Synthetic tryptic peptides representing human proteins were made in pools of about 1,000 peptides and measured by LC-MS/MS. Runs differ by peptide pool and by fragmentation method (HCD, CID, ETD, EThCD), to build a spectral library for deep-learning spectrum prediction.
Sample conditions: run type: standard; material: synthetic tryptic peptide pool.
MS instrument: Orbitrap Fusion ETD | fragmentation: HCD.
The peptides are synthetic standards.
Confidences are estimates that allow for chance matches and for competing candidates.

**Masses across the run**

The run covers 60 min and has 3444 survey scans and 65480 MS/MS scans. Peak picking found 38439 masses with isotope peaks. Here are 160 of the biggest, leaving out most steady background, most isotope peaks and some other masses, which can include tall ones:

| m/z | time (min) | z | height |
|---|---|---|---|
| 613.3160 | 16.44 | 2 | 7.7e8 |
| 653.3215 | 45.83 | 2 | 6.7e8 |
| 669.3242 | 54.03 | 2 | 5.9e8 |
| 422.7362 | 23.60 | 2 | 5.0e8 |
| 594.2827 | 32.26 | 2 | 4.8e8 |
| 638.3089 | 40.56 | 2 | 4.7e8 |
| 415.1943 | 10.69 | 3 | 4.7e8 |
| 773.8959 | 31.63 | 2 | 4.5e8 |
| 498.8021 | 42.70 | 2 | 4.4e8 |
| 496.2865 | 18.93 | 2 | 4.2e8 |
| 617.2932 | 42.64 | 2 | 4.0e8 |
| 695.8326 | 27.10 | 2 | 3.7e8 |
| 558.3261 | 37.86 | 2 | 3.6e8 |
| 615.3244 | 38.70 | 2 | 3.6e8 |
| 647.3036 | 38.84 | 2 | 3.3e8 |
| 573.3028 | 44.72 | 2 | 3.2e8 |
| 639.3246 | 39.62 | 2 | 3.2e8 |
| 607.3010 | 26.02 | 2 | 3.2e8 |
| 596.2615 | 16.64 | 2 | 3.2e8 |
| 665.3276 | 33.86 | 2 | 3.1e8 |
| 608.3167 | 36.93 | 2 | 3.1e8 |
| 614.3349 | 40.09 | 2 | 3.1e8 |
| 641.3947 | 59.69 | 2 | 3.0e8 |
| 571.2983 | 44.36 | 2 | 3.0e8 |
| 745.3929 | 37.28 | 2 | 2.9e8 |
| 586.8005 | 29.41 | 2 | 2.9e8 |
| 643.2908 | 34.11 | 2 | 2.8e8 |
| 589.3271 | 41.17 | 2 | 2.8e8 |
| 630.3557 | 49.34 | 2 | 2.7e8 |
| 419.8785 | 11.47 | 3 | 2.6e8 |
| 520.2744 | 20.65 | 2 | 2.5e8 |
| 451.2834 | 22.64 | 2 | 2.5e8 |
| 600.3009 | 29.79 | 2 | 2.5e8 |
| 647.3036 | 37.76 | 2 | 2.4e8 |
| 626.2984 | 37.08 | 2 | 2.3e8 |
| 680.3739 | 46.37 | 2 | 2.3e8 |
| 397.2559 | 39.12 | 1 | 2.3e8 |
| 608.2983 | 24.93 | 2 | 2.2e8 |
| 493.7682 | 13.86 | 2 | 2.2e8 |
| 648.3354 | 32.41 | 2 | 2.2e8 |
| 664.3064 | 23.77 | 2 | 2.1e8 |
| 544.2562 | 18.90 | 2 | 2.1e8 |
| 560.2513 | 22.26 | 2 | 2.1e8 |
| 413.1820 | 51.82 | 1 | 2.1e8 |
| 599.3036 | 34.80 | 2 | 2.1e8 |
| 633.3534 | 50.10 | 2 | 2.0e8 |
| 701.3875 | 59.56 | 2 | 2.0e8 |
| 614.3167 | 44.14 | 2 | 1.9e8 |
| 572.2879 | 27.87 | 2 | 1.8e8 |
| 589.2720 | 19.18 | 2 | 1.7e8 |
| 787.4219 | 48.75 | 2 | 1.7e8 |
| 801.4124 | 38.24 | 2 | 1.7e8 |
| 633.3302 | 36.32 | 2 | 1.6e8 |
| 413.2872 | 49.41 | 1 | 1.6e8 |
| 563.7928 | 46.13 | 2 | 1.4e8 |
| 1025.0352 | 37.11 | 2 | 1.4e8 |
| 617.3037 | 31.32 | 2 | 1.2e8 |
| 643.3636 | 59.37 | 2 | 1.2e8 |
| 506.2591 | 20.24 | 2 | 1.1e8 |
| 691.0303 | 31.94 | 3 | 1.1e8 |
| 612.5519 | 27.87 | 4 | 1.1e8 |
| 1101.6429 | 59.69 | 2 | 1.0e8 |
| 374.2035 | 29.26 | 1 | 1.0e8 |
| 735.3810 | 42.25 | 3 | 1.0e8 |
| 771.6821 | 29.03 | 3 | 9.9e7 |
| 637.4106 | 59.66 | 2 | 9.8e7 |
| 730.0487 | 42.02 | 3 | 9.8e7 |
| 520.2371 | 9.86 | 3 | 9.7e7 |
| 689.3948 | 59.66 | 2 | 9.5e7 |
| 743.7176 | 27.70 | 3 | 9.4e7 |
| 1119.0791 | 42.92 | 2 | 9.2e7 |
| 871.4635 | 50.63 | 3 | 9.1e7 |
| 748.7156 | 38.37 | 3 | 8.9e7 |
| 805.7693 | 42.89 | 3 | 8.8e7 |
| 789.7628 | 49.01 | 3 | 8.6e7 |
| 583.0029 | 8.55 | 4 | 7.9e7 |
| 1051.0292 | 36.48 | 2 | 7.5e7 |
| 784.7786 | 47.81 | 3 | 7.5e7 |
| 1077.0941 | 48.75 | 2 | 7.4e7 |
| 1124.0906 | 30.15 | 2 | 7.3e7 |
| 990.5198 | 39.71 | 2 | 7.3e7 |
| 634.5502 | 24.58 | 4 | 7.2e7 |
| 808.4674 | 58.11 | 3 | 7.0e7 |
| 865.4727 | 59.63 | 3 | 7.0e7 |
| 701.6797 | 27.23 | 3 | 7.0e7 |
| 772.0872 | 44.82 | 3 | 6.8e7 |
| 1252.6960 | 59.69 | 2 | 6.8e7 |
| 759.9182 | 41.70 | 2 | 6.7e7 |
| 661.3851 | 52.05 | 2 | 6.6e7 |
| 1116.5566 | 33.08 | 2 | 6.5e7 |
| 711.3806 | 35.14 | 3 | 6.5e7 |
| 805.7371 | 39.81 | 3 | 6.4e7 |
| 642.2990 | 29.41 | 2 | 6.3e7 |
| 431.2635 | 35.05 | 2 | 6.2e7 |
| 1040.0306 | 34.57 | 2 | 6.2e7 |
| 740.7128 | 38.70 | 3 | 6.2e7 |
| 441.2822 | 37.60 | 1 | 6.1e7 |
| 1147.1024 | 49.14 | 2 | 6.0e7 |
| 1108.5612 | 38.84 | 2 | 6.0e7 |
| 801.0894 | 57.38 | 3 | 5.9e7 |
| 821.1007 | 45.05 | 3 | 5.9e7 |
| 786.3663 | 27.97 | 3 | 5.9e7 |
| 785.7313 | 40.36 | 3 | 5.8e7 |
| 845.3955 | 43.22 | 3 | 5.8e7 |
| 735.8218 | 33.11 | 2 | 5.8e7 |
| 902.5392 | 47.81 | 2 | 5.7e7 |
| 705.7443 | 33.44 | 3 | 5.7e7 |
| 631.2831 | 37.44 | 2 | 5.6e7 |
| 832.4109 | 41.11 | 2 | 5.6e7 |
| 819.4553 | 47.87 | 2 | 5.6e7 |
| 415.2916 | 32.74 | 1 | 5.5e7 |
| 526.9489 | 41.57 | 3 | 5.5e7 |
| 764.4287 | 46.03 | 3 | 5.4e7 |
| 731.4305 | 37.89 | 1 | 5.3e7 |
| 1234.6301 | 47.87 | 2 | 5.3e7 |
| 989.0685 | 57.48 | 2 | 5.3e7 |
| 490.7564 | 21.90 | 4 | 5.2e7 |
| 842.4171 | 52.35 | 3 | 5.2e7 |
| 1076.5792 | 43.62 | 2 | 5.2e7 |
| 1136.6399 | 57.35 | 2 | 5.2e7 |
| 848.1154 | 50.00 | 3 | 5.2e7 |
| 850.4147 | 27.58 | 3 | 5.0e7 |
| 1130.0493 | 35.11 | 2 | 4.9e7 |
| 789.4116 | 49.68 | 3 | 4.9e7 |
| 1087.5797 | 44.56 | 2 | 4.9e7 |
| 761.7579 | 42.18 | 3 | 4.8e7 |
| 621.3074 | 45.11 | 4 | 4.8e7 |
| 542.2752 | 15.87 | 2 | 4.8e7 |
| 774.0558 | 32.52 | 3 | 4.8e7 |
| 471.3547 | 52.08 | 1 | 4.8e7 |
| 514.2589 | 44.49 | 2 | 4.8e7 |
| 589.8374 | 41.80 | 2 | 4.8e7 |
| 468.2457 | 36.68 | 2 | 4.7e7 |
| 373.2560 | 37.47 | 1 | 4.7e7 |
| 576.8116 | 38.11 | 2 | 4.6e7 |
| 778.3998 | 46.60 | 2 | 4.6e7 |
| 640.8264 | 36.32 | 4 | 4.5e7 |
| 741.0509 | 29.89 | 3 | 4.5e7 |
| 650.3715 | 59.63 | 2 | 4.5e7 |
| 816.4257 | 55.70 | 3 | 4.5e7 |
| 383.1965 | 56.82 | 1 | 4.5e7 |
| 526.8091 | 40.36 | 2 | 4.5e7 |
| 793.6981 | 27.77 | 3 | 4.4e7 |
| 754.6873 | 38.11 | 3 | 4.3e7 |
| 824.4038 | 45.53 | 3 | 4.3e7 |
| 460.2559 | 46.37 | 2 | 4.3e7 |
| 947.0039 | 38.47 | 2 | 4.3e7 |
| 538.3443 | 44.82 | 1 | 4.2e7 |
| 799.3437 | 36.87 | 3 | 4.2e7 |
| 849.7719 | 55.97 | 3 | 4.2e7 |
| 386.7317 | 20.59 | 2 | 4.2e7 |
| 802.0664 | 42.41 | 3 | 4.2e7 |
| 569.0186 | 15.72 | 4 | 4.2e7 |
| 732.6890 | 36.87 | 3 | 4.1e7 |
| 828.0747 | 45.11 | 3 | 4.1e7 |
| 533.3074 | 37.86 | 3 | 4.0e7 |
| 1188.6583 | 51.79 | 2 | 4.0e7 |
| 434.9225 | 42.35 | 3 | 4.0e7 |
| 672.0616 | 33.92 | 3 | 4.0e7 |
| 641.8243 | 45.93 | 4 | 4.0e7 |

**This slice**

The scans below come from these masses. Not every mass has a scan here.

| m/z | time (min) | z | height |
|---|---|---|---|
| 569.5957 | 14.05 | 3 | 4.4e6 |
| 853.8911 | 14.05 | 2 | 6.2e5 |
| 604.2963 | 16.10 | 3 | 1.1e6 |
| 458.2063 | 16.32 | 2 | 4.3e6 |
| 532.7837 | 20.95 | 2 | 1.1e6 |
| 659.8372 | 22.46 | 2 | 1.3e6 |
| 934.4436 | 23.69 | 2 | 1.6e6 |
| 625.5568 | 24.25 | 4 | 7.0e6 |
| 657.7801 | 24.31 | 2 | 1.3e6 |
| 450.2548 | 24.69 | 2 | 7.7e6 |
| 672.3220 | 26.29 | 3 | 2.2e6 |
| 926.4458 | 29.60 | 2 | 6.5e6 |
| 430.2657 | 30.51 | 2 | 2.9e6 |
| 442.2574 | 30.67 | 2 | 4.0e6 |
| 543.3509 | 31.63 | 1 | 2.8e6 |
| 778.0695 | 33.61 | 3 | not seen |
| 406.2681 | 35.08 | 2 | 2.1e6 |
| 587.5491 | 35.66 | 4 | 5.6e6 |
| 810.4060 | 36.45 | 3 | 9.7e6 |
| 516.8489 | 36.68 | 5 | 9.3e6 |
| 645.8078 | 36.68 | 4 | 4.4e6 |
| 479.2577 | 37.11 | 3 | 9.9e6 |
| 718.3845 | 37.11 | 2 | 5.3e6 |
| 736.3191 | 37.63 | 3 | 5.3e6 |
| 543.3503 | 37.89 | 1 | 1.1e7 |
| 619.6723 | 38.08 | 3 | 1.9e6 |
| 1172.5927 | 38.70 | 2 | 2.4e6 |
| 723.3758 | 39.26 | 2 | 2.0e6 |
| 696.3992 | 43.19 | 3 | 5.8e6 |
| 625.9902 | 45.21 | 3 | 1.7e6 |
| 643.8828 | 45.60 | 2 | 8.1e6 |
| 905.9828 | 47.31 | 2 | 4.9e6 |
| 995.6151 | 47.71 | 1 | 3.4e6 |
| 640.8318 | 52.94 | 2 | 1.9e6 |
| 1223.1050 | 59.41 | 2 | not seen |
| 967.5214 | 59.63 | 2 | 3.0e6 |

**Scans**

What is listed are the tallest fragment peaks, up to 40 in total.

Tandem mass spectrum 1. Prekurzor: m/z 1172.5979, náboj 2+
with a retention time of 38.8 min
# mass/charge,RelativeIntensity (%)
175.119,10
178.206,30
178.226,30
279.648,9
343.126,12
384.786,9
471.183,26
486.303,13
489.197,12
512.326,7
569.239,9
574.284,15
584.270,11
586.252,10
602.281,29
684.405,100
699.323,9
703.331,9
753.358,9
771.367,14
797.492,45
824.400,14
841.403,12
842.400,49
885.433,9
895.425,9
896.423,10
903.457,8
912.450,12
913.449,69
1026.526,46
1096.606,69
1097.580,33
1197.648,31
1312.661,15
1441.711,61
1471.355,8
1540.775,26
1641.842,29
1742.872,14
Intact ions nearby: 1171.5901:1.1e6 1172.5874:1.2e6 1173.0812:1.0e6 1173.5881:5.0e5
Annotation:
mz,ion
684.405,y6
1096.606,y10
1441.711,y13
797.492,y7
1197.648,y11
1641.842,y15
602.281,b6
1540.775,y14
471.183,b5-H2O
574.284,a6
1312.661,y12
1742.872,y16
486.303,y4
489.197,b5
343.126,b4-H2O
584.270,b6-H2O
175.119,y1
885.433,b9-H2O
703.331,b7
903.457,b9
Best match: SN[Deamidated]GTQITTVEDTPSDIPTPTIR, 90%

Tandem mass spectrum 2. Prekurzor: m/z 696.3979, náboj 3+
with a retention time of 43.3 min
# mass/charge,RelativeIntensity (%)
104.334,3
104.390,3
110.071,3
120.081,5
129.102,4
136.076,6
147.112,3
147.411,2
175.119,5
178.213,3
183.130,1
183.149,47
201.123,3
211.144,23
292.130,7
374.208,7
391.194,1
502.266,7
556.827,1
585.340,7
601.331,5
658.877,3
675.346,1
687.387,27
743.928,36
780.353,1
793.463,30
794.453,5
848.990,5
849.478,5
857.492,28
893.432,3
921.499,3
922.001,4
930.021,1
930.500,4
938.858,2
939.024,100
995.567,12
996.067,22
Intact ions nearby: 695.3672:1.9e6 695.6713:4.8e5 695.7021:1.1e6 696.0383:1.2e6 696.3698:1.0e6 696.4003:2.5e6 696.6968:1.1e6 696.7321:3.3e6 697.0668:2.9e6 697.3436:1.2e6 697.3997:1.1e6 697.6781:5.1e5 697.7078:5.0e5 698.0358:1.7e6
Annotation:
mz,ion
939.024,y17 2+
183.149,a2
743.928,y14 2+
793.463,y15 2+
857.492,y16 2+
687.387,y13 2+
211.144,b2
996.067,y18 2+ iso1
995.567,y18 2+
585.340,y11 2+
374.208,b3
502.266,b4
292.130,int. YQ
136.076,imm Y
120.081,imm F
175.119,y1
601.331,b5
658.877,y12 2+
201.123,int. LS
391.194,int. YQV
930.021,y17-H2O 2+
556.827,y10 2+
Best match: PIYQVLGFGPRSQGVILSR, 99%

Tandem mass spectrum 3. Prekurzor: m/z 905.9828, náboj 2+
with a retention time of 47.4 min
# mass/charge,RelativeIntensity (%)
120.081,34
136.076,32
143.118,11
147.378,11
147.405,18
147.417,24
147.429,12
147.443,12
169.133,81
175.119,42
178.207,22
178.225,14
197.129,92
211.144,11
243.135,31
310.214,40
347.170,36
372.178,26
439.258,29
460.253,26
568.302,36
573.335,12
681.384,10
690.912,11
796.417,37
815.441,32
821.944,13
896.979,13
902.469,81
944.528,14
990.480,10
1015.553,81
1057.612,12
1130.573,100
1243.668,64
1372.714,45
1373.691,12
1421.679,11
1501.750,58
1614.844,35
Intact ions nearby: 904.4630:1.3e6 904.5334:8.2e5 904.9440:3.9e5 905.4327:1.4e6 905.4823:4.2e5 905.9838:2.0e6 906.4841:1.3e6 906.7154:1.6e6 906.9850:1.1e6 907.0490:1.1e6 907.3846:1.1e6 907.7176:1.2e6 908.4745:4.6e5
Annotation:
mz,ion
1130.573,y10
197.129,b2
902.469,y8
1015.553,y9
169.133,a2
1243.668,y11
1501.750,y13
1372.714,y12
175.119,y1
310.214,b3
796.417,b7
347.170,y3
568.302,b5
1614.844,y14
815.441,y7
243.135,int. LE
439.258,b4
460.253,y4
372.178,int. LEE
896.979,prec-H2O 2+
573.335,y5
681.384,b6
Best match: PVLEELDLSQNLIGDR, 99%

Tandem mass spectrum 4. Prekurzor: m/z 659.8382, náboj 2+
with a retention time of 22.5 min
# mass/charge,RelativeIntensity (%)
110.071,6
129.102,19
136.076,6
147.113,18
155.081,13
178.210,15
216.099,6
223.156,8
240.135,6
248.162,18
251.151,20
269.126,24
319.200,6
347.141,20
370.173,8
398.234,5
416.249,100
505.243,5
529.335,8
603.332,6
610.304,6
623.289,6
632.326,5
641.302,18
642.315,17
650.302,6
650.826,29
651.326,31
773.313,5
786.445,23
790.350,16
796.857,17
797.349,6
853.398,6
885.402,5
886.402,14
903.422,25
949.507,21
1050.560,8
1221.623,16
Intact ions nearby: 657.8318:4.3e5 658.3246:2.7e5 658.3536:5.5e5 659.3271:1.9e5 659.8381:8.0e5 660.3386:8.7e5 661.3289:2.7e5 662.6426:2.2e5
Annotation:
mz,ion
416.249,y4
651.326,prec-NH3 2+
650.826,prec-H2O 2+
903.422,b8
269.126,b3
786.445,y7
949.507,y8
129.102,y1-H2O
248.162,y2
147.113,y1
1221.623,y11
790.350,b7
886.402,b8-NH3
155.081,b2
1050.560,y9
370.173,b4
529.335,y5
216.099,int. NT
136.076,imm Y
319.200,y3
773.313,b7-NH3
398.234,y4-H2O
885.402,b8-H2O
Best match: PGNTYEQIPATK, 99%

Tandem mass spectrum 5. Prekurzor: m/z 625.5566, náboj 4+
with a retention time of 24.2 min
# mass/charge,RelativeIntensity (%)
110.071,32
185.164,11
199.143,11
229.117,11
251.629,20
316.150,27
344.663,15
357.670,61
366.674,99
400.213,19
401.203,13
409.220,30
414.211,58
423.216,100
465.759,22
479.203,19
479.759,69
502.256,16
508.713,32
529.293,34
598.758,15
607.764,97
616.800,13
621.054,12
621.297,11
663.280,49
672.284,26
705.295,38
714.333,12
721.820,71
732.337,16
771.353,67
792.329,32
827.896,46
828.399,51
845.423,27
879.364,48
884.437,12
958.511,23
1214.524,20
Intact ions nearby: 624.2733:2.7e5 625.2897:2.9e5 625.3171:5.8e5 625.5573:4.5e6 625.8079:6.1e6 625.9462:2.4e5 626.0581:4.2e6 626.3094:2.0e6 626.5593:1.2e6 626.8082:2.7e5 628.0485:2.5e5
Annotation:
mz,ion
423.216,b7 2+
366.674,b6 2+
607.764,y11 2+
721.820,y13 2+
479.759,b8 2+
771.353,y14 2+
357.670,b6-H2O 2+
414.211,b7-H2O 2+
828.399,b7-NH3
663.280,y12-H2O 2+
879.364,y8
827.896,y15 2+
705.295,y6
529.293,b9 2+
792.329,y7
110.071,imm H
508.713,y9 2+
316.150,b5 2+
845.423,b7
672.284,y12 2+
958.511,b8
1214.524,y11
251.629,b4 2+
479.203,y4
502.256,b4
732.337,b6
598.758,y11-H2O 2+
621.054,prec-H2O 4+
884.437,y16 2+
714.333,b6-H2O
621.297,prec-NH3 4+
229.117,int. VE
199.143,int. VV
Best match: HQVHETLLVVEPTHSSPEGSC[Carbamidomethyl]R, 99%

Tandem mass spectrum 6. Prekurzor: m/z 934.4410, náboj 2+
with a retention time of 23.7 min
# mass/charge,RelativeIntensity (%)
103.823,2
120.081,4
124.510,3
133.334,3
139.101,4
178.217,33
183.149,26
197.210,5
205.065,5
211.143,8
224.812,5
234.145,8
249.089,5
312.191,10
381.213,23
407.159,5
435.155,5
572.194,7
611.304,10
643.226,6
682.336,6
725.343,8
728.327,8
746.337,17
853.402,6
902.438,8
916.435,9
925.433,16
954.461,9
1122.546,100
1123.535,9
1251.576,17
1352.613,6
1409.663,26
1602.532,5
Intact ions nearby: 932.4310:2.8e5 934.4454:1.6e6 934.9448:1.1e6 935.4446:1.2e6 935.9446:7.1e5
Annotation:
mz,ion
1122.546,y10
183.149,a2
1409.663,y13
381.213,y3
1251.576,y11
746.337,b7
925.433,prec-H2O 2+
312.191,b3
611.304,y5
954.461,y8
1123.535,y10 iso1
728.327,b7-H2O
902.438,prec-CH4SO 2+
234.145,y2
211.143,b2
725.343,y6
853.402,y7
1352.613,y12
682.336,b7-CH4SO
435.155,int. M[Oxidation]GTE
407.159,int. TM[Oxidation]GT
249.089,int. TM[Oxidation]
205.065,int. M[Oxidation]G
120.081,imm F
Best match: PITM[Oxidation]GTEPATQNTEFSK, 99%

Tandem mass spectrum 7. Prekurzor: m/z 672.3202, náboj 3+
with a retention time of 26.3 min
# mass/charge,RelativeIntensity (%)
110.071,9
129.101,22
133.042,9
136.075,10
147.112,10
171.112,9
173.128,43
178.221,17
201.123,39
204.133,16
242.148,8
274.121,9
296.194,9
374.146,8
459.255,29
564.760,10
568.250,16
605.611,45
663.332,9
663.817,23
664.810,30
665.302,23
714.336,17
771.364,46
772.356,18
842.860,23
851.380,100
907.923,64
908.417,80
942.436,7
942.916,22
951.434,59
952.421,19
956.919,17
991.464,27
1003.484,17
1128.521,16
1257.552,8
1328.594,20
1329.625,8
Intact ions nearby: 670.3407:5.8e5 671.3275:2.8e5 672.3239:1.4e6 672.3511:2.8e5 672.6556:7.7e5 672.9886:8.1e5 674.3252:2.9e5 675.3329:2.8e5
Annotation:
mz,ion
851.380,y16 2+
908.417,y17 2+ iso1
907.923,y17 2+
951.434,y18 2+
771.364,y15 2+
605.611,y17 3+
173.128,a2
201.123,b2
664.810,y13 2+
459.255,y5
991.464,y10
842.860,y16-NH3 2+
663.817,b12 2+
665.302,y13 2+ iso1
129.101,y1-H2O
942.916,y18-NH3 2+
1328.594,y13
714.336,b13 2+
1128.521,y11
204.133,y2
564.760,y11 2+
147.112,y1
274.121,int. LC[Carbamidomethyl]
133.042,imm C(cam)
296.194,b3-H2O
171.112,int. VA
110.071,imm H
374.146,int. C[Carbamidomethyl]NV
1257.552,y12
942.436,y18-H2O 2+
Best match: LSLC[Carbamidomethyl]NVAEHSNTTEGPTGK, 99%

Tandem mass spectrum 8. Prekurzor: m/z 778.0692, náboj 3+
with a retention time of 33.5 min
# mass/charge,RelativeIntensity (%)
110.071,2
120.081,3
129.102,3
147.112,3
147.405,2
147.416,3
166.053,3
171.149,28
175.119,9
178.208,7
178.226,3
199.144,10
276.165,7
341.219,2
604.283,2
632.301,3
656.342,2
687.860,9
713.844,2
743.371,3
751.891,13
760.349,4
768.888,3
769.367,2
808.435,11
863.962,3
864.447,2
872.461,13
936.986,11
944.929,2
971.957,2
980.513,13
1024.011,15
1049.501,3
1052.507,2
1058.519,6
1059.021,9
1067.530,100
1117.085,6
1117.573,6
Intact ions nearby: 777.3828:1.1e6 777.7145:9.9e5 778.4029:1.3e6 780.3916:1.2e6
Annotation:
mz,ion
1067.530,y18 2+
171.149,a2
1024.011,y17 2+
872.461,y14 2+
751.891,y12 2+
808.435,y13 2+
936.986,y15 2+
199.144,b2
175.119,y1
1059.021,y18-NH3 2+
687.860,y11 2+
1058.519,y18-H2O 2+
743.371,y12-NH3 2+
Best match: VVSSSEQLQSC[Carbamidomethyl]QAEIIELRR, 99%

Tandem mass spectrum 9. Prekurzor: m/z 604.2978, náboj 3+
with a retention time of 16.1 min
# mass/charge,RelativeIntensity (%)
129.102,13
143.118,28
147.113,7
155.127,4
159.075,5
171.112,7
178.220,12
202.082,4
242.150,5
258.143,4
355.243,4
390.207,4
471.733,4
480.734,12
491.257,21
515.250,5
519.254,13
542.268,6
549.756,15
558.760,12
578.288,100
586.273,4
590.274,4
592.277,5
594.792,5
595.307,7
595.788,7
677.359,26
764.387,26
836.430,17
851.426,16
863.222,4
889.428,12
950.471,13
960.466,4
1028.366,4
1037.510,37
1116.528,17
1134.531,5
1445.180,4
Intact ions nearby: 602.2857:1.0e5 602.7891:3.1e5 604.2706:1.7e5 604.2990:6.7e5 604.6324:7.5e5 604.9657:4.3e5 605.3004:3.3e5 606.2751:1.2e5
Annotation:
mz,ion
578.288,y5
764.387,y7
677.359,y6
491.257,y4
1116.528,b11-H2O
851.426,y8
519.254,y10 2+
889.428,b8
480.734,b9 2+
558.760,b11-H2O 2+
242.150,b2
159.075,int. AS
1134.531,b11
515.250,b10-H2O 2+
390.207,y3
471.733,b9-H2O 2+
258.143,int. EK
960.466,b9
Best match: QLEKSTSDASSVSTSQR, 99%

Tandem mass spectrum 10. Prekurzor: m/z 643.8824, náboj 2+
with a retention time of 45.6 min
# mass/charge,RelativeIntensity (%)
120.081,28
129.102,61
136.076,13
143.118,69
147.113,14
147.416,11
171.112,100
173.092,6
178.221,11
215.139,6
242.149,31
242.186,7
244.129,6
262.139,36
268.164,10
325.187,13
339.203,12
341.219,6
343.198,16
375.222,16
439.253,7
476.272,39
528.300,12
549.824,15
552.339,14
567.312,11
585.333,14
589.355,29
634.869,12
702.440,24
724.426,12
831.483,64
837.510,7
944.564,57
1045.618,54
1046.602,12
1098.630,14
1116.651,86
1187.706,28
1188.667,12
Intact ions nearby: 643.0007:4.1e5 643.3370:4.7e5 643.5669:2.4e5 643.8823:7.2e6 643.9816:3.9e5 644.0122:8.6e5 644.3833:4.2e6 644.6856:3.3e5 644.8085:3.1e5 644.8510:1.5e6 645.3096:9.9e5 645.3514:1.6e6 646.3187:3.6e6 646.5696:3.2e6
Annotation:
mz,ion
171.112,b2
1116.651,y10
143.118,a2
831.483,y7
944.564,y8
1045.618,y9
476.272,y4
262.139,y2
242.149,b3
589.355,y5
702.440,y6
343.198,b4
375.222,y3
549.824,y10-H2O 2+
1098.630,y10-H2O
325.187,b4-H2O
634.869,prec-H2O 2+
567.312,b6-H2O
242.186,int. LK
173.092,int. AT
244.129,y2-H2O
215.139,int. TL
Best match: VAATLEILTLKD, 99%

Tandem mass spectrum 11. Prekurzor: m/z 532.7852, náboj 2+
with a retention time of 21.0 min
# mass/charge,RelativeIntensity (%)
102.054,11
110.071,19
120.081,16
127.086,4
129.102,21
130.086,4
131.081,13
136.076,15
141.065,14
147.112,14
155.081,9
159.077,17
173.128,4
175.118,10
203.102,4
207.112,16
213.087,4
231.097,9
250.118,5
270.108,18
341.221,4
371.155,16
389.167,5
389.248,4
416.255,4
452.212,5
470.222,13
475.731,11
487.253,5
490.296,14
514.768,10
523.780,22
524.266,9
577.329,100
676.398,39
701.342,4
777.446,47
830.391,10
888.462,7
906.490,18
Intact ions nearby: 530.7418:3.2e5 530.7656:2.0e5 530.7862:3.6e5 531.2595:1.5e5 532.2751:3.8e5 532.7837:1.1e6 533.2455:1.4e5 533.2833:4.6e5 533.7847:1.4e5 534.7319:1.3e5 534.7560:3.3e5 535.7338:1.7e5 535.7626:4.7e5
Annotation:
mz,ion
577.329,y5
777.446,y7
676.398,y6
523.780,prec-H2O 2+
270.108,b3-H2O
906.490,y8
159.077,b2
371.155,b4-H2O
490.296,y4
141.065,b2-H2O
470.222,b5-H2O
131.081,a2
102.054,imm E
175.118,y1
524.266,prec-NH3 2+
231.097,int. TE
389.167,b4
213.087,int. TE-H2O
203.102,int. TT
389.248,y3
Best match: GTETVSTTLR, 99%

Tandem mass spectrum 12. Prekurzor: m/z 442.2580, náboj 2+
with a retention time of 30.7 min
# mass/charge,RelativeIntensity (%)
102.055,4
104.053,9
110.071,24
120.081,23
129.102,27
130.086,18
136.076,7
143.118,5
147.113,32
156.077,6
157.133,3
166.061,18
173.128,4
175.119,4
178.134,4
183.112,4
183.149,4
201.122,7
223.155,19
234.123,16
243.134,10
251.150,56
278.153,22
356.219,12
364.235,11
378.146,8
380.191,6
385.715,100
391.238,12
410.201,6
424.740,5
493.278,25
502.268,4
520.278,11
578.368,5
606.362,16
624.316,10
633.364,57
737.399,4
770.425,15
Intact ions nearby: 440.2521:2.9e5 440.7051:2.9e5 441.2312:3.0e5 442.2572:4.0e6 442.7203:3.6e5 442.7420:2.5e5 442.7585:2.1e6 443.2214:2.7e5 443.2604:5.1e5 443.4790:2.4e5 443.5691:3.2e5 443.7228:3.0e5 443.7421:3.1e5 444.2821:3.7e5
Annotation:
mz,ion
385.715,y6 2+
633.364,y5
251.150,b2
147.113,y1
129.102,y1-H2O
493.278,b4
110.071,imm H
278.153,y2
223.155,a2
130.086,y1-NH3
606.362,b5
770.425,y6
391.238,y3
356.219,int. LEI
364.235,b3
520.278,y4
243.134,int. LE
104.053,imm M
380.191,int. HLE
578.368,a5
737.399,b6
502.268,y4-H2O
102.055,imm E
Best match: LHLEIMK, 99%

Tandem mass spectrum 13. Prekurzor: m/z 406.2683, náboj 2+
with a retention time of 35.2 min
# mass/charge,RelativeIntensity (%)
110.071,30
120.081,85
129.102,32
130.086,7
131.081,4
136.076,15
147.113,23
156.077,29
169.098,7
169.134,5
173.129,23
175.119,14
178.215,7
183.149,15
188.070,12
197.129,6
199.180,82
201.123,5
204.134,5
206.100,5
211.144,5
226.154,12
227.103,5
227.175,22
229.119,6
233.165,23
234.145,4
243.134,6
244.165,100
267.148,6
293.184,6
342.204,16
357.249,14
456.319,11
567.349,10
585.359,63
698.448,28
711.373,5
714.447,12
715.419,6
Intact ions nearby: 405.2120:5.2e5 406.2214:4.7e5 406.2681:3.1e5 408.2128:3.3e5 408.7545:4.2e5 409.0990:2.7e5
Annotation:
mz,ion
244.165,y2
199.180,a2
585.359,y5
129.102,y1-H2O
698.448,y6
147.113,y1
227.175,b2
342.204,int. LEV
183.149,int. LP-CO
357.249,y3
226.154,y2-H2O
456.319,y4
567.349,y5-H2O
130.086,y1-NH3
293.184,y5 2+
243.134,int. LE
229.119,int. EV
201.123,int. EV-CO
211.144,int. LP
Best match: LLEVLPK, 99%

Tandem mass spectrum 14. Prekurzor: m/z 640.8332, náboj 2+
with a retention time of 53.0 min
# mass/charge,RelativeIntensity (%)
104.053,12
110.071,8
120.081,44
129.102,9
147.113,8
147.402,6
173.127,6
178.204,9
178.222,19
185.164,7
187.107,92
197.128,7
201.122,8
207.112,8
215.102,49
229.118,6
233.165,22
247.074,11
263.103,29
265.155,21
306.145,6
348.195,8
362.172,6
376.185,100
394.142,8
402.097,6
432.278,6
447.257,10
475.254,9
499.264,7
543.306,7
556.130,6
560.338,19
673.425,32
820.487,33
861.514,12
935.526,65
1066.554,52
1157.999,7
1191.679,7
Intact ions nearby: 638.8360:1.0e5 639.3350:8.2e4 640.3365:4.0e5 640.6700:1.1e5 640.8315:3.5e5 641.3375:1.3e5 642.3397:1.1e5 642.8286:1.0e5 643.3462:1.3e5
Annotation:
mz,ion
376.185,int. DFI
187.107,a2
935.526,y8
1066.554,y9
215.102,b2
120.081,imm F
820.487,y7
673.425,y6
263.103,int. DF
560.338,y5
104.053,imm M
247.074,int. MD
129.102,y1-H2O
394.142,int. MDF
147.113,y1
543.306,y5-NH3
432.278,y4
Best match: DVMDFIQATIK, 99%

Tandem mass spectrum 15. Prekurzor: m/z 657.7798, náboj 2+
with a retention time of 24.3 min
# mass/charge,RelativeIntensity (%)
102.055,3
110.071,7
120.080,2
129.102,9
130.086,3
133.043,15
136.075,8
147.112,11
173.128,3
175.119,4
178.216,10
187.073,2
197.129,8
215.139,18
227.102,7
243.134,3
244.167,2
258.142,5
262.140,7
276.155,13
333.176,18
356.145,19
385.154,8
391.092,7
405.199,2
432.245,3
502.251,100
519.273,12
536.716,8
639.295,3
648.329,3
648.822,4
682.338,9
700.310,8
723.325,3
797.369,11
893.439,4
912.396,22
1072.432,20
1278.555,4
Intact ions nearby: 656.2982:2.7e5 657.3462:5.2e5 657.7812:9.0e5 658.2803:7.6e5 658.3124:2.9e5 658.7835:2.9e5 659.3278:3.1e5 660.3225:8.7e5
Annotation:
mz,ion
502.251,y5-NH3
912.396,y8
1072.432,y9
215.139,a2
333.176,y3
133.043,imm C(cam)
519.273,y5
797.369,y7
147.112,y1
129.102,y1-H2O
682.338,y6
136.075,imm Y
385.154,b3-H2O
536.716,y9 2+
391.092,int. C[Carbamidomethyl]DD
262.140,y2
258.142,int. SVA
102.055,a1
243.134,b2
130.086,y1-NH3
432.245,y4
187.073,int. AD
Best match: ELC[Carbamidomethyl]DDYSVADK, 99%

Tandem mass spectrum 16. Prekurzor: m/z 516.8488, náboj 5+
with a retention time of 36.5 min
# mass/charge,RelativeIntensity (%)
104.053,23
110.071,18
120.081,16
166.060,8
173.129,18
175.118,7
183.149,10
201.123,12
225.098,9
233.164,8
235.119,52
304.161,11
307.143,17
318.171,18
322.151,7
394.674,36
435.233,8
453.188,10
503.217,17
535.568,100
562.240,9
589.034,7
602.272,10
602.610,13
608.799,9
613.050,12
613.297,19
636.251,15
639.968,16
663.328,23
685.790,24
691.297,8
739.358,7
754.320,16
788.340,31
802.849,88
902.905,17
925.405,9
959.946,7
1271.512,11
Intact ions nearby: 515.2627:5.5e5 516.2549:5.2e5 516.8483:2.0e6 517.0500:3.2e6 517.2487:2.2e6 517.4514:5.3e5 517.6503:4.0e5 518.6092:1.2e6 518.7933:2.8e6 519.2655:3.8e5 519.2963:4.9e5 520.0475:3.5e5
Annotation:
mz,ion
535.568,y12 3+
802.849,y12 2+
235.119,int. PH
394.674,y6 2+
788.340,y6
685.790,y10 2+
663.328,b6
104.053,imm M
173.129,int. IS-CO
110.071,imm H
902.905,y14 2+
503.217,y11 3+
754.320,y11 2+
639.968,y15 3+
636.251,y9 2+
602.610,y14 3+ iso1
201.123,int. IS
1271.512,y9
304.161,y2
602.272,y14 3+
453.188,b4
925.405,y7
562.240,y4
225.098,int. HS
435.233,int. HSPL
691.297,y5
175.118,y1
322.151,int. PHS
Best match: MPHSPLISIPHVWC[Carbamidomethyl]HPEEEER, 99%

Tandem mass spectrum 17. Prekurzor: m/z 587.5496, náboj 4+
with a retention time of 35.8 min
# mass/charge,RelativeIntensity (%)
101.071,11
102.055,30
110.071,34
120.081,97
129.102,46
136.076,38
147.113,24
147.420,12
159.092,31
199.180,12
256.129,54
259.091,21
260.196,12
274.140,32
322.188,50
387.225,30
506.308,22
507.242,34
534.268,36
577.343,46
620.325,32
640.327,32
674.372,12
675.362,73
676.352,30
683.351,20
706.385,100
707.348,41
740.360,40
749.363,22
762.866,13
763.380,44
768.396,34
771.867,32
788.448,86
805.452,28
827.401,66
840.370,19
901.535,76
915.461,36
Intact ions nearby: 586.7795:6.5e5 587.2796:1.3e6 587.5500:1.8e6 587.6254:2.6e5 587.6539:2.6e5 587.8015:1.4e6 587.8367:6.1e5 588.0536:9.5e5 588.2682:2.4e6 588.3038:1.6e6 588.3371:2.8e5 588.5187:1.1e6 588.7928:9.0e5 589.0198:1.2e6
Annotation:
mz,ion
706.385,b7
120.081,imm F
827.401,y7
322.188,b3
577.343,b6
129.102,y1-H2O
707.348,y12 2+
740.360,y6
110.071,imm H
771.867,y13 2+
640.327,b12 2+
102.055,imm E
805.452,b8
147.113,y1
506.308,b5
683.351,y5
762.866,y13-H2O 2+
260.196,y2
101.071,imm Q
Best match: LAHLAAEVEGKC[Carbamidomethyl]LQSGFEM[Oxidation]LK, 99%

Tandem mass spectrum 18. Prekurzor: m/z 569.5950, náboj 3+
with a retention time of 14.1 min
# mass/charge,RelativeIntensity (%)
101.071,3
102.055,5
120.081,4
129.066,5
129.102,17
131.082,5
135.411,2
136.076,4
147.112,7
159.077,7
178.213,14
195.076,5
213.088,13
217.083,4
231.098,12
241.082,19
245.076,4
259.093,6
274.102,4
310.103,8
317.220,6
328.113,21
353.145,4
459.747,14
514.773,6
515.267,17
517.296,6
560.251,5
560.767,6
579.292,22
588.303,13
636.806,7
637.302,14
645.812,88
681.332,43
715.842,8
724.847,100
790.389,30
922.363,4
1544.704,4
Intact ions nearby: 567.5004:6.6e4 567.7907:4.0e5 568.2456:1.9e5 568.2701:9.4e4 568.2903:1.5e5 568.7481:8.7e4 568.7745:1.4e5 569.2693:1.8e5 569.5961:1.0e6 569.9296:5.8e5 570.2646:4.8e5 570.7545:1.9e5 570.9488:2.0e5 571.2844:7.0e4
Annotation:
mz,ion
724.847,y14 2+
645.812,y12 2+
681.332,y13 2+
790.389,y8
579.292,y11-H2O 2+
328.113,b3-H2O
241.082,b2-H2O
129.102,y1-H2O
515.267,y10-NH3 2+
459.747,y9 2+
637.302,y12-NH3 2+
588.303,y11 2+
231.098,a2
715.842,y14-H2O 2+
147.112,y1
636.806,y12-H2O 2+
159.077,int. SA
517.296,y5
259.093,b2
317.220,y3
514.773,y10-H2O 2+
131.082,int. SA-CO
102.055,a1
217.083,int. ES
245.076,int. DE
274.102,int. SAD
101.071,imm Q
Best match: EESADEQKGSEAEGLK, 99%

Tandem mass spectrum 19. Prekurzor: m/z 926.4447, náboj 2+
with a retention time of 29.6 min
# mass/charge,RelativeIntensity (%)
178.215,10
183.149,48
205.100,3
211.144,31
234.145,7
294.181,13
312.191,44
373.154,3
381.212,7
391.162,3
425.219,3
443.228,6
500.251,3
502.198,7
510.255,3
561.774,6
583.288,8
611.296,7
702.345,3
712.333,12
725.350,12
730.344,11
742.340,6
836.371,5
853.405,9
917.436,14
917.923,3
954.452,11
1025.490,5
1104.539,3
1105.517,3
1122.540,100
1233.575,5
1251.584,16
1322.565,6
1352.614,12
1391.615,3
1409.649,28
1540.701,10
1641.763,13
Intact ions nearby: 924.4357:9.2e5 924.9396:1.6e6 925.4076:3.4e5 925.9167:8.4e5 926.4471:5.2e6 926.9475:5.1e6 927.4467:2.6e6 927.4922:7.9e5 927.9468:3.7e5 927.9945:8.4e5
Relative to scan 6, this peptide measures about 15.99 Da lighter. Shared peaks include scan 6's y3, y5, y6, y7, y8, y10, y11 and y13. Moved by the same mass: that scan's b7 to 730.344.
Annotation:
mz,ion
1122.540,y10
183.149,a2
312.191,b3
211.144,b2
1409.649,y13
1251.584,y11
917.436,prec-H2O 2+
294.181,b3-H2O
725.350,y6
712.333,b7-H2O
954.452,y8
730.344,b7
1540.701,y14
853.405,y7
583.288,b6-H2O
611.296,y5
234.145,y2
381.212,y3
561.774,y10 2+
443.228,b4
836.371,y7-NH3
1233.575,y11-H2O
1025.490,y9
1105.517,y10-NH3
425.219,b4-H2O
917.923,prec-NH3 2+
500.251,b5
1104.539,y10-H2O
510.255,y4
702.345,a7
391.162,int. TMGT
Best match: PITMGTEPATQNTEFSK, 99%

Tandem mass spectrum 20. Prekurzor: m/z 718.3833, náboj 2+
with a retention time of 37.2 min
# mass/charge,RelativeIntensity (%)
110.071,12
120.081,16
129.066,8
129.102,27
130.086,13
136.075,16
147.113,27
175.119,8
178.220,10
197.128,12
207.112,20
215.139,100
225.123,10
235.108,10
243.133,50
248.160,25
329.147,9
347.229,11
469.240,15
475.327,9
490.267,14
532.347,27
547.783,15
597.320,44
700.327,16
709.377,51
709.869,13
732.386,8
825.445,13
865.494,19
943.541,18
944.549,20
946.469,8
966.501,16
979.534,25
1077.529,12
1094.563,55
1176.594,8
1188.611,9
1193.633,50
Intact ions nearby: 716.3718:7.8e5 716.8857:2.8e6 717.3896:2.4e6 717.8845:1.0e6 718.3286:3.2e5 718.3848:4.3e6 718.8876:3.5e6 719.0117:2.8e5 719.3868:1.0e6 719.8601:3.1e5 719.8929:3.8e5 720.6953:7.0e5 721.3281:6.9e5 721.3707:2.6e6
Annotation:
mz,ion
215.139,a2
1094.563,y9
709.377,prec-H2O 2+
243.133,b2
1193.633,y10
597.320,y10 2+
147.113,y1
532.347,y5
129.102,y1-H2O
248.160,y2
979.534,y8
865.494,y7
120.081,imm F
700.327,b6-H2O
547.783,y9 2+
490.267,y8 2+
709.869,prec-NH3 2+
130.086,y1-NH3
1077.529,y9-NH3
347.229,y3
225.123,b2-H2O
475.327,y4
329.147,int. VDN
1188.611,b10
1176.594,y10-NH3
Best match: EIVDNFWGKVTK, 99%

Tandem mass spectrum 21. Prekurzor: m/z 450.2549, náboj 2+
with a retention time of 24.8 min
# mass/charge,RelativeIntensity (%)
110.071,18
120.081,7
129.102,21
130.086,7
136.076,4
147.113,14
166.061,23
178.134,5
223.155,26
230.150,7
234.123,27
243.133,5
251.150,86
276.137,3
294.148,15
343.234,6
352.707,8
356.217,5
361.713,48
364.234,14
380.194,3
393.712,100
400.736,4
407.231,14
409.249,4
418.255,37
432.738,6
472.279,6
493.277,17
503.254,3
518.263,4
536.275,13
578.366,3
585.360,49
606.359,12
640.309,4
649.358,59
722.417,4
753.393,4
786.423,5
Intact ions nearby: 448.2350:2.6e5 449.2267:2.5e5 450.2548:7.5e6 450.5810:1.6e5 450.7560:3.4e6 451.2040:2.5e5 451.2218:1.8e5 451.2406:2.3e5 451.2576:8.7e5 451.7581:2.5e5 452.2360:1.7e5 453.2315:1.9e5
Against scan 12, the neutral mass is about 15.99 Da heavier. Recurring here: scan 12's b2, b3, b4, b5 and y1. Moved by the same mass: that scan's b6 to 753.393, y2 to 294.148, y3 to 407.231, y4 to 536.275, y5 to 649.358.
Annotation:
mz,ion
393.712,y6 2+
251.150,b2
649.358,y5
585.360,y5-CH4SO
361.713,y6-CH4SO 2+
418.255,prec-CH4SO 2+
223.155,a2
129.102,y1-H2O
110.071,imm H
493.277,b4
294.148,y2
407.231,y3
147.113,y1
364.234,b3
536.275,y4
606.359,b5
230.150,y2-CH4SO
130.086,y1-NH3
472.279,y4-CH4SO
343.234,y3-CH4SO
786.423,y6
356.217,int. LEI
243.133,int. LE
518.263,y4-H2O
722.417,y6-CH4SO
753.393,b6
276.137,y2-H2O
578.366,a5
503.254,int. LEIM[Oxidation]
380.194,int. HLE
Best match: LHLEIM[Oxidation]K, 99%

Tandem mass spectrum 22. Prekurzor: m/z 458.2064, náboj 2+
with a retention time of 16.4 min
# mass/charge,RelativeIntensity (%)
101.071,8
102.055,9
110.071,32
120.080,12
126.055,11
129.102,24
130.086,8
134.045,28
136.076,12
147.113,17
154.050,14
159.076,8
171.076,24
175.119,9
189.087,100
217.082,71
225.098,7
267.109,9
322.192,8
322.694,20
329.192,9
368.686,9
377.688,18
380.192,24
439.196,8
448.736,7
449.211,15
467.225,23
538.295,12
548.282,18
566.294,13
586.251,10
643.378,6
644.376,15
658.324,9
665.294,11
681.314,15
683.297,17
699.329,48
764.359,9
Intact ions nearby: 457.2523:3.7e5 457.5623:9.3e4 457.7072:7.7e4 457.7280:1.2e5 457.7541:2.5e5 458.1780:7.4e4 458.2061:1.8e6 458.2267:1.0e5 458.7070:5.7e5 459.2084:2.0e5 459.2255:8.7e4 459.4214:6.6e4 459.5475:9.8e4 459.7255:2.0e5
Annotation:
mz,ion
189.087,a2
217.082,b2
699.329,y6
110.071,imm H
134.045,y1
380.192,int. LEH
467.225,int. LEHS
683.297,b6
681.314,y6-H2O
665.294,b6-H2O
586.251,y5
764.359,b7-H2O
267.109,int. EH
102.055,imm E
439.196,y4-H2O
225.098,int. HS
Best match: SELEHSVD, 99%

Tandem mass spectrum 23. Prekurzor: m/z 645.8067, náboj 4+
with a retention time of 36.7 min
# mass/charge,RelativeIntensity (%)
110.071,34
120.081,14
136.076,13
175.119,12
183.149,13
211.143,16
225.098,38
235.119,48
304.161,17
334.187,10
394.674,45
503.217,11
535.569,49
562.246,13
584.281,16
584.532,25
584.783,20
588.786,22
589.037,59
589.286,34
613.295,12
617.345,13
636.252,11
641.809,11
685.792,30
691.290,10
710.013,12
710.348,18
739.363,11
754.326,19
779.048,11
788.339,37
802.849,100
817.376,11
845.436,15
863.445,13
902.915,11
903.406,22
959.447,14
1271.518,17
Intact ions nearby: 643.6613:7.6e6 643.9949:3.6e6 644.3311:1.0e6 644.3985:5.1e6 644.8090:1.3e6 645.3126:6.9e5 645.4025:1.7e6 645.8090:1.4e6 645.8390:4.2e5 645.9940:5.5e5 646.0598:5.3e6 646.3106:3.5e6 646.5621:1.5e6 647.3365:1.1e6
The same neutral mass as scan 16, at another charge and at about the same time. Recurring here: scan 16's y9, y9 2+, y10 2+, y11 2+, y11 3+, y12 2+, y12 3+ and y14 2+.
Annotation:
mz,ion
802.849,y12 2+
589.037,y19 4+ iso1
535.569,y12 3+
235.119,int. PH
394.674,y6 2+
225.098,int. HS
788.339,y6
110.071,imm H
589.286,y19 4+ iso2
685.792,y10 2+
903.406,y14 2+ iso1
588.786,y19 4+
754.326,y11 2+
710.348,y17 3+ iso1
304.161,y2
1271.518,y9
211.143,int. PL
845.436,b8-H2O
959.447,y15 2+
863.445,b8
562.246,y4
183.149,int. PL-CO
175.119,y1
710.013,y17 3+
902.915,y14 2+
636.252,y9 2+
503.217,y11 3+
691.290,y5
334.187,int. PHV
Best match: MPHSPLISIPHVWC[Carbamidomethyl]HPEEEER, 99%

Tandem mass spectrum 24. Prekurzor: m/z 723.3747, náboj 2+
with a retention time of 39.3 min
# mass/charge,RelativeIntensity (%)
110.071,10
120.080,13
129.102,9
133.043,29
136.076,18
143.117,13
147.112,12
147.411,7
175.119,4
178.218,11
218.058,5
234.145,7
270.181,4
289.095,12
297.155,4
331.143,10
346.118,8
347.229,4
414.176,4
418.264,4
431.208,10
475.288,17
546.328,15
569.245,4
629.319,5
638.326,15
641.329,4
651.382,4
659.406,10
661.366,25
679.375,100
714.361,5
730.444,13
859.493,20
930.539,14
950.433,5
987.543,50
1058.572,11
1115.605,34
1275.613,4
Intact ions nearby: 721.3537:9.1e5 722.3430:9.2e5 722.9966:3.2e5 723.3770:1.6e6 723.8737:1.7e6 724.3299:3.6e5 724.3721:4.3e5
Annotation:
mz,ion
987.543,y11
1115.605,y13
133.043,imm C(cam)
859.493,y9
475.288,y5
638.326,y14 2+
546.328,y6
930.539,y10
143.117,a2
730.444,y8
147.112,y1
289.095,int. C[Carbamidomethyl]GA
1058.572,y12
331.143,b3
659.406,y7
129.102,y1-H2O
346.118,int. C[Carbamidomethyl]GAG
234.145,y2
218.058,int. C[Carbamidomethyl]G
629.319,y14-H2O 2+
714.361,prec-H2O 2+
347.229,y3
1275.613,y14
569.245,b7-H2O
418.264,y4
Best match: GLC[Carbamidomethyl]GAGAEALAGALSK, 99%

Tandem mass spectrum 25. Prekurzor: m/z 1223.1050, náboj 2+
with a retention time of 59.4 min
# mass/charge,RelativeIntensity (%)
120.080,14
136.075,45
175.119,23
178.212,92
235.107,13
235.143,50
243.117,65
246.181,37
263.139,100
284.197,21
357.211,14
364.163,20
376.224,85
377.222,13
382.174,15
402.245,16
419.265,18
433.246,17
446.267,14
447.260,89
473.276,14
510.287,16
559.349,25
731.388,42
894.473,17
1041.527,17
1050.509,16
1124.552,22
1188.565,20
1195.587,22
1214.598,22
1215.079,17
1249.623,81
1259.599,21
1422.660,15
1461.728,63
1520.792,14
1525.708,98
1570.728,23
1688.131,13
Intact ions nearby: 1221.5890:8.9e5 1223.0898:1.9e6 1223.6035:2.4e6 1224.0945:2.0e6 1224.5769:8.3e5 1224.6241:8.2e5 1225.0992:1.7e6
Annotation:
mz,ion
263.139,b2
447.260,b4
376.224,b3
235.143,a2
136.075,imm Y
731.388,y7
246.181,y2
559.349,y5
1214.598,prec-NH3 2+
1195.587,y11-CH4SO
1124.552,y10-CH4SO
284.197,int. VLA
1259.599,y11
1188.565,y10
419.265,a4
1041.527,y9
894.473,y8
1422.660,y12
382.174,int. FYA
446.267,y4
120.080,imm F
357.211,y3-H2O
377.222,b3 iso1
235.107,int. YA
Best match: YVLAVGSSVFYAM[Oxidation]FYGDLAEVK, 99%

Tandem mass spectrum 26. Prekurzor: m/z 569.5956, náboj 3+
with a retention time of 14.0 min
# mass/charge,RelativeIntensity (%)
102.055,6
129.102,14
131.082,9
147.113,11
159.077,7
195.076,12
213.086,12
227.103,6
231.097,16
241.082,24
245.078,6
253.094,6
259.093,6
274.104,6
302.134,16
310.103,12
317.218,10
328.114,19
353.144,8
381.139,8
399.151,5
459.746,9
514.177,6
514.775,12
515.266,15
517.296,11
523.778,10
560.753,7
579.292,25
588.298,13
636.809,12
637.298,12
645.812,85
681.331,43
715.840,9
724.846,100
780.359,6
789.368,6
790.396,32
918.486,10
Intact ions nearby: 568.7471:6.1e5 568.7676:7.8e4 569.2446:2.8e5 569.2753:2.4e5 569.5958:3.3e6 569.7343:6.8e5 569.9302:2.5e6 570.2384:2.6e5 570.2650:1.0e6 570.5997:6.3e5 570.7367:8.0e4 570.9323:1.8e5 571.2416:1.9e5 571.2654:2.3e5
Same precursor as scan 18 and at about the same time. The peaks in common include scan 18's y3, y5, y8, y9 2+, y11 2+, y12 2+, y13 2+ and y14 2+.
Annotation:
mz,ion
724.846,y14 2+
645.812,y12 2+
681.331,y13 2+
790.396,y8
579.292,y11-H2O 2+
241.082,b2-H2O
328.114,b3-H2O
231.097,a2
515.266,y10-NH3 2+
129.102,y1-H2O
588.298,y11 2+
636.809,y12-H2O 2+
514.775,y10-H2O 2+
637.298,y12-NH3 2+
147.113,y1
517.296,y5
317.218,y3
523.778,y10 2+
918.486,y9
131.082,int. SA-CO
715.840,y14-H2O 2+
459.746,y9 2+
159.077,int. SA
259.093,b2
274.104,int. SAD
789.368,y15 2+
780.359,y15-H2O 2+
102.055,a1
514.177,b5-H2O
245.078,int. DE
399.151,b4-H2O
Best match: EESADEQKGSEAEGLK, 99%

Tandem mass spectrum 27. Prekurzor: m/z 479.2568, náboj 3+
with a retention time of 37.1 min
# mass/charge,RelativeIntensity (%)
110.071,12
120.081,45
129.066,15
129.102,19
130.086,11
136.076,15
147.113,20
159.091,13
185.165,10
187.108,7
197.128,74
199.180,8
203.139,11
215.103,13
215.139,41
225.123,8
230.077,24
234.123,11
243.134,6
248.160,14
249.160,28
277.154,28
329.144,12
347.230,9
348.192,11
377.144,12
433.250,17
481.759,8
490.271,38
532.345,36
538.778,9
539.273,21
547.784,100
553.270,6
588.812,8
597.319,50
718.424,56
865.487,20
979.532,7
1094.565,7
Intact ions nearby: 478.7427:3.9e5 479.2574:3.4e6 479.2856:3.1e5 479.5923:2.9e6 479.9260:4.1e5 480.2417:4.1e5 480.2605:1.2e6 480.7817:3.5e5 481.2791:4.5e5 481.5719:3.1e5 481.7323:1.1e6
The same neutral mass as scan 20, at another charge and at about the same time. Shared peaks include that scan's y3, y5, y7, y8, y8 2+, y9, y9 2+ and y10 2+.
Annotation:
mz,ion
547.784,y9 2+
718.424,y6
597.319,y10 2+
120.081,imm F
215.139,a2
490.271,y8 2+
532.345,y5
230.077,int. DN
539.273,y9-NH3 2+
147.113,y1
865.487,y7
129.102,y1-H2O
433.250,y7 2+
248.160,y2
159.091,imm W
215.103,int. VD
329.144,int. VDN
377.144,int. DNF
130.086,y1-NH3
347.230,y3
538.778,y9-H2O 2+
225.123,b2-H2O
481.759,y8-NH3 2+
187.108,int. VD-CO
979.532,y8
1094.565,y9
243.134,b2
Best match: EIVDNFWGKVTK, 99%

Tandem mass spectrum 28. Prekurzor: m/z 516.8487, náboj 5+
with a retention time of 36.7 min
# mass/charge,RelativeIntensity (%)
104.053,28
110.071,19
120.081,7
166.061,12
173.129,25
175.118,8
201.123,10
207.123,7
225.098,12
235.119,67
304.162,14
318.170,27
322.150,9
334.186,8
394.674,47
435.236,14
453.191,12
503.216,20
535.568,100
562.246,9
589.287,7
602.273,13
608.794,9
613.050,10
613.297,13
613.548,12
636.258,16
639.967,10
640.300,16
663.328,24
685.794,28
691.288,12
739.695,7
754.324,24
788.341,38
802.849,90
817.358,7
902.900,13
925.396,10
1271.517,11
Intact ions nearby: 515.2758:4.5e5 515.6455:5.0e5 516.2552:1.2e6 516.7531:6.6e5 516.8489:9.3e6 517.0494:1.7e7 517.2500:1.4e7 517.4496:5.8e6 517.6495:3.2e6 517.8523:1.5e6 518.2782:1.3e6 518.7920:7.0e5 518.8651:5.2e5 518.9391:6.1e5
The same precursor as scan 16 and at about the same time. Shared peaks include scan 16's y10 2+, y11 2+, y11 3+, y12 2+, y12 3+, y14 2+, y14 3+ and y15 3+.
Annotation:
mz,ion
535.568,y12 3+
802.849,y12 2+
235.119,int. PH
394.674,y6 2+
788.341,y6
104.053,imm M
685.794,y10 2+
173.129,int. IS-CO
663.328,b6
754.324,y11 2+
503.216,y11 3+
110.071,imm H
636.258,y9 2+
640.300,y15 3+ iso1
304.162,y2
435.236,int. HSPL
902.900,y14 2+
602.273,y14 3+
453.191,b4
691.288,y5
225.098,int. HS
1271.517,y9
201.123,int. IS
925.396,y7
639.967,y15 3+
322.150,int. PHS
562.246,y4
175.118,y1
334.186,int. PHV
207.123,int. PH-CO
817.358,int. PHVWC[Carbamidomethyl]H
Best match: MPHSPLISIPHVWC[Carbamidomethyl]HPEEEER, 99%

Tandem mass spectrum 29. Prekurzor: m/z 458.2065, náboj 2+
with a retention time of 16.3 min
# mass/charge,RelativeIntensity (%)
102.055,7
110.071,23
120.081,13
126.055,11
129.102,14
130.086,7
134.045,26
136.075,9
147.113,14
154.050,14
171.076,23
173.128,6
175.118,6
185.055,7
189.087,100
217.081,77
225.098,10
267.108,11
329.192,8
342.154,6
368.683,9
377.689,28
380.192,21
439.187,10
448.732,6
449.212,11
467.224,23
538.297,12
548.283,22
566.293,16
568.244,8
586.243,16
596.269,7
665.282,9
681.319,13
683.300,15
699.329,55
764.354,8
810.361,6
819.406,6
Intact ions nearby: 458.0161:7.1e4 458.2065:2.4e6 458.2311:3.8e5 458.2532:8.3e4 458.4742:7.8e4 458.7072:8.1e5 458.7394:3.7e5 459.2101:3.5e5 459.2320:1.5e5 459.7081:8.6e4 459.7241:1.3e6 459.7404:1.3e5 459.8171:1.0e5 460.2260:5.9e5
The same precursor as scan 22 and at about the same time. The peaks in common include that scan's b2, b6, y1, y5 and y6.
Annotation:
mz,ion
189.087,a2
217.081,b2
699.329,y6
134.045,y1
110.071,imm H
467.224,int. LEHS
380.192,int. LEH
586.243,y5
683.300,b6
681.319,y6-H2O
267.108,int. EH
225.098,int. HS
439.187,y4-H2O
665.282,b6-H2O
568.244,y5-H2O
764.354,b7-H2O
102.055,imm E
596.269,b5
810.361,y7-H2O
342.154,b6 2+
Best match: SELEHSVD, 99%

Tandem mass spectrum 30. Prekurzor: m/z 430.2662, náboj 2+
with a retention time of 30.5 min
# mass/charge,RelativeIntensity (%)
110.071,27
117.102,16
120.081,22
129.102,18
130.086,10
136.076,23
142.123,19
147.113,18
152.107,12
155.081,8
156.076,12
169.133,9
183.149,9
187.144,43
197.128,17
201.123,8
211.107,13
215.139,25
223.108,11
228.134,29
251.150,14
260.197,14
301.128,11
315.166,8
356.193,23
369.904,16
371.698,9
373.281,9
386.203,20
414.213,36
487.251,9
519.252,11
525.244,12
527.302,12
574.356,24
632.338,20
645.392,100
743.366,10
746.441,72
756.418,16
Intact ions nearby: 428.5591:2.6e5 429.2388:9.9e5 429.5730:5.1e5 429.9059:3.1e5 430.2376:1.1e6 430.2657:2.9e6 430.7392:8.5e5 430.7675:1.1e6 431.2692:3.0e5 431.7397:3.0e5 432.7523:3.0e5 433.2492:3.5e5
Annotation:
mz,ion
645.392,y6
746.441,y7
187.144,a2
228.134,int. NL
215.139,b2
574.356,y5
386.203,int. ASNL
147.113,y1
129.102,y1-H2O
197.128,b2-H2O
260.197,y2
130.086,y1-NH3
487.251,b5
373.281,y3
315.166,int. SNL
Best match: LTASNLLK, 99%

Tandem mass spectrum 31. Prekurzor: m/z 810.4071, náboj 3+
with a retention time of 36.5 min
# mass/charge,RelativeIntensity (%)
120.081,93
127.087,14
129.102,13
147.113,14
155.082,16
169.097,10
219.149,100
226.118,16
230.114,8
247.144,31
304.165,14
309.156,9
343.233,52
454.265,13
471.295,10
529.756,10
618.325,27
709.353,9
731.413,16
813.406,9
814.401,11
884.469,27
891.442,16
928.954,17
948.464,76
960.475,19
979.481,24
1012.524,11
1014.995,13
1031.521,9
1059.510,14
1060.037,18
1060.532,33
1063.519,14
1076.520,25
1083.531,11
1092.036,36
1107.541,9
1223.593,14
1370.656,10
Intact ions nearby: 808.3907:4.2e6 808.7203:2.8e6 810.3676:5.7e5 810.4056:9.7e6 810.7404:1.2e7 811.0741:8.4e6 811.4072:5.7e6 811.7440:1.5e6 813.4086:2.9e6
Annotation:
mz,ion
219.149,a2
120.081,imm F
948.464,y8
343.233,y3
1092.036,y19 2+
1060.532,y19-CH4SO 2+ iso1
247.144,b2
618.325,y5
884.469,y8-CH4SO
1076.520,y9
979.481,y16 2+
1060.037,y19-CH4SO 2+
928.954,y15 2+
731.413,y6
891.442,y7
226.118,int. QP
155.082,int. GP
147.113,y1
304.165,b3
1063.519,y18 2+
1223.593,y10
127.087,int. GP-CO
129.102,y1-H2O
1014.995,y17 2+
454.265,y4-NH3
814.401,y13 2+
1012.524,y9-CH4SO
1370.656,y11
169.097,int. PA
471.295,y4
709.353,y18 3+
1031.521,y18-CH4SO 2+
230.114,int. TQ
Best match: VFGPATTQKEFFQGC[Carbamidomethyl]IM[Oxidation]QPVK, 99%

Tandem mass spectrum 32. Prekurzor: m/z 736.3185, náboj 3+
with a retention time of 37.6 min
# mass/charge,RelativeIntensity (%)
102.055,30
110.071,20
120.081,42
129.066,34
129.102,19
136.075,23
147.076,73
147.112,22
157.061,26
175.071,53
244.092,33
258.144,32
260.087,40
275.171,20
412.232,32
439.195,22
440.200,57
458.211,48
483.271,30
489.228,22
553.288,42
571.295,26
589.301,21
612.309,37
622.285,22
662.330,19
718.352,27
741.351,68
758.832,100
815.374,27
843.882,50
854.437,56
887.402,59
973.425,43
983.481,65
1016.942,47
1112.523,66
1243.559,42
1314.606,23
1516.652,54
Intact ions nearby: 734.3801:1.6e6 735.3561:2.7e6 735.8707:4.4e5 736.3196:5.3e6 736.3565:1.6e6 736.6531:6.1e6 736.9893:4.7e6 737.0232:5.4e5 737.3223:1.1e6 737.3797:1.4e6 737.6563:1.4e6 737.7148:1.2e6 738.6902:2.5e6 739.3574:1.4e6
Annotation:
mz,ion
758.832,y13 2+
147.076,a2
741.351,y6
1112.523,y9
983.481,y8
887.402,y16 2+
854.437,y7
1516.652,y13
175.071,b2
843.882,y15 2+
1016.942,y19 2+
973.425,y18 2+
1243.559,y10
260.087,int. SGD
612.309,y5
244.092,b3-H2O
412.232,y3
258.144,y2-NH3
102.055,imm E
483.271,y4
815.374,y14 2+
157.061,b2-H2O
1314.606,y11
147.112,y1
622.285,y10 2+
275.171,y2
110.071,imm H
129.102,y1-H2O
Best match: SSSGDSGISDAMEELEEAHQK, 99%

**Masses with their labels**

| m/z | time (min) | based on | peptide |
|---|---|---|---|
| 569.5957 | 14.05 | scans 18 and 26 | EESADEQKGSEAEGLK |
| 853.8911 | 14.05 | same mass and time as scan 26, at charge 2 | EESADEQKGSEAEGLK |
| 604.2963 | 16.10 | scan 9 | QLEKSTSDASSVSTSQR |
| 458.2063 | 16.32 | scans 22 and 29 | SELEHSVD |
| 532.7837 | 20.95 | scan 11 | GTETVSTTLR |
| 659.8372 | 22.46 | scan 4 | PGNTYEQIPATK |
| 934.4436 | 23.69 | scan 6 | PITM[Oxidation]GTEPATQNTEFSK |
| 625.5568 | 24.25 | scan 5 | HQVHETLLVVEPTHSSPEGSC[Carbamidomethyl]R |
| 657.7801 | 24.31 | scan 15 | ELC[Carbamidomethyl]DDYSVADK |
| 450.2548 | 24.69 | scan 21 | LHLEIM[Oxidation]K |
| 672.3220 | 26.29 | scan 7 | LSLC[Carbamidomethyl]NVAEHSNTTEGPTGK |
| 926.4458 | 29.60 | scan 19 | PITMGTEPATQNTEFSK |
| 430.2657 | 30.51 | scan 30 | LTASNLLK |
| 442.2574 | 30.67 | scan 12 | LHLEIMK |
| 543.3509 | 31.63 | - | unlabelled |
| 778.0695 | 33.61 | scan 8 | VVSSSEQLQSC[Carbamidomethyl]QAEIIELRR |
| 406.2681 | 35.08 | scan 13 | LLEVLPK |
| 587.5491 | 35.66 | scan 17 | LAHLAAEVEGKC[Carbamidomethyl]LQSGFEM[Oxidation]LK |
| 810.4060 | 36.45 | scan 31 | VFGPATTQKEFFQGC[Carbamidomethyl]IM[Oxidation]QPVK |
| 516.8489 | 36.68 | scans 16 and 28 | MPHSPLISIPHVWC[Carbamidomethyl]HPEEEER |
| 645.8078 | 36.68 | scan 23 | MPHSPLISIPHVWC[Carbamidomethyl]HPEEEER |
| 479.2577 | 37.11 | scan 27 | EIVDNFWGKVTK |
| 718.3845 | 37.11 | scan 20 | EIVDNFWGKVTK |
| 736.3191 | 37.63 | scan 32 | SSSGDSGISDAMEELEEAHQK |
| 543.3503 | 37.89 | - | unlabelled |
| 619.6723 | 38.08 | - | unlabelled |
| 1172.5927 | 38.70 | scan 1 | SN[Deamidated]GTQITTVEDTPSDIPTPTIR |
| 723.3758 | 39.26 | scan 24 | GLC[Carbamidomethyl]GAGAEALAGALSK |
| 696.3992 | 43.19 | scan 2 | PIYQVLGFGPRSQGVILSR |
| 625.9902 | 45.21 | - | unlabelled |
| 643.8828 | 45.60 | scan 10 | VAATLEILTLKD |
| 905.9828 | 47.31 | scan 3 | PVLEELDLSQNLIGDR |
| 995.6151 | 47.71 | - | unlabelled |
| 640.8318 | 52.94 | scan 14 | DVMDFIQATIK |
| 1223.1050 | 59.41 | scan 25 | YVLAVGSSVFYAM[Oxidation]FYGDLAEVK |
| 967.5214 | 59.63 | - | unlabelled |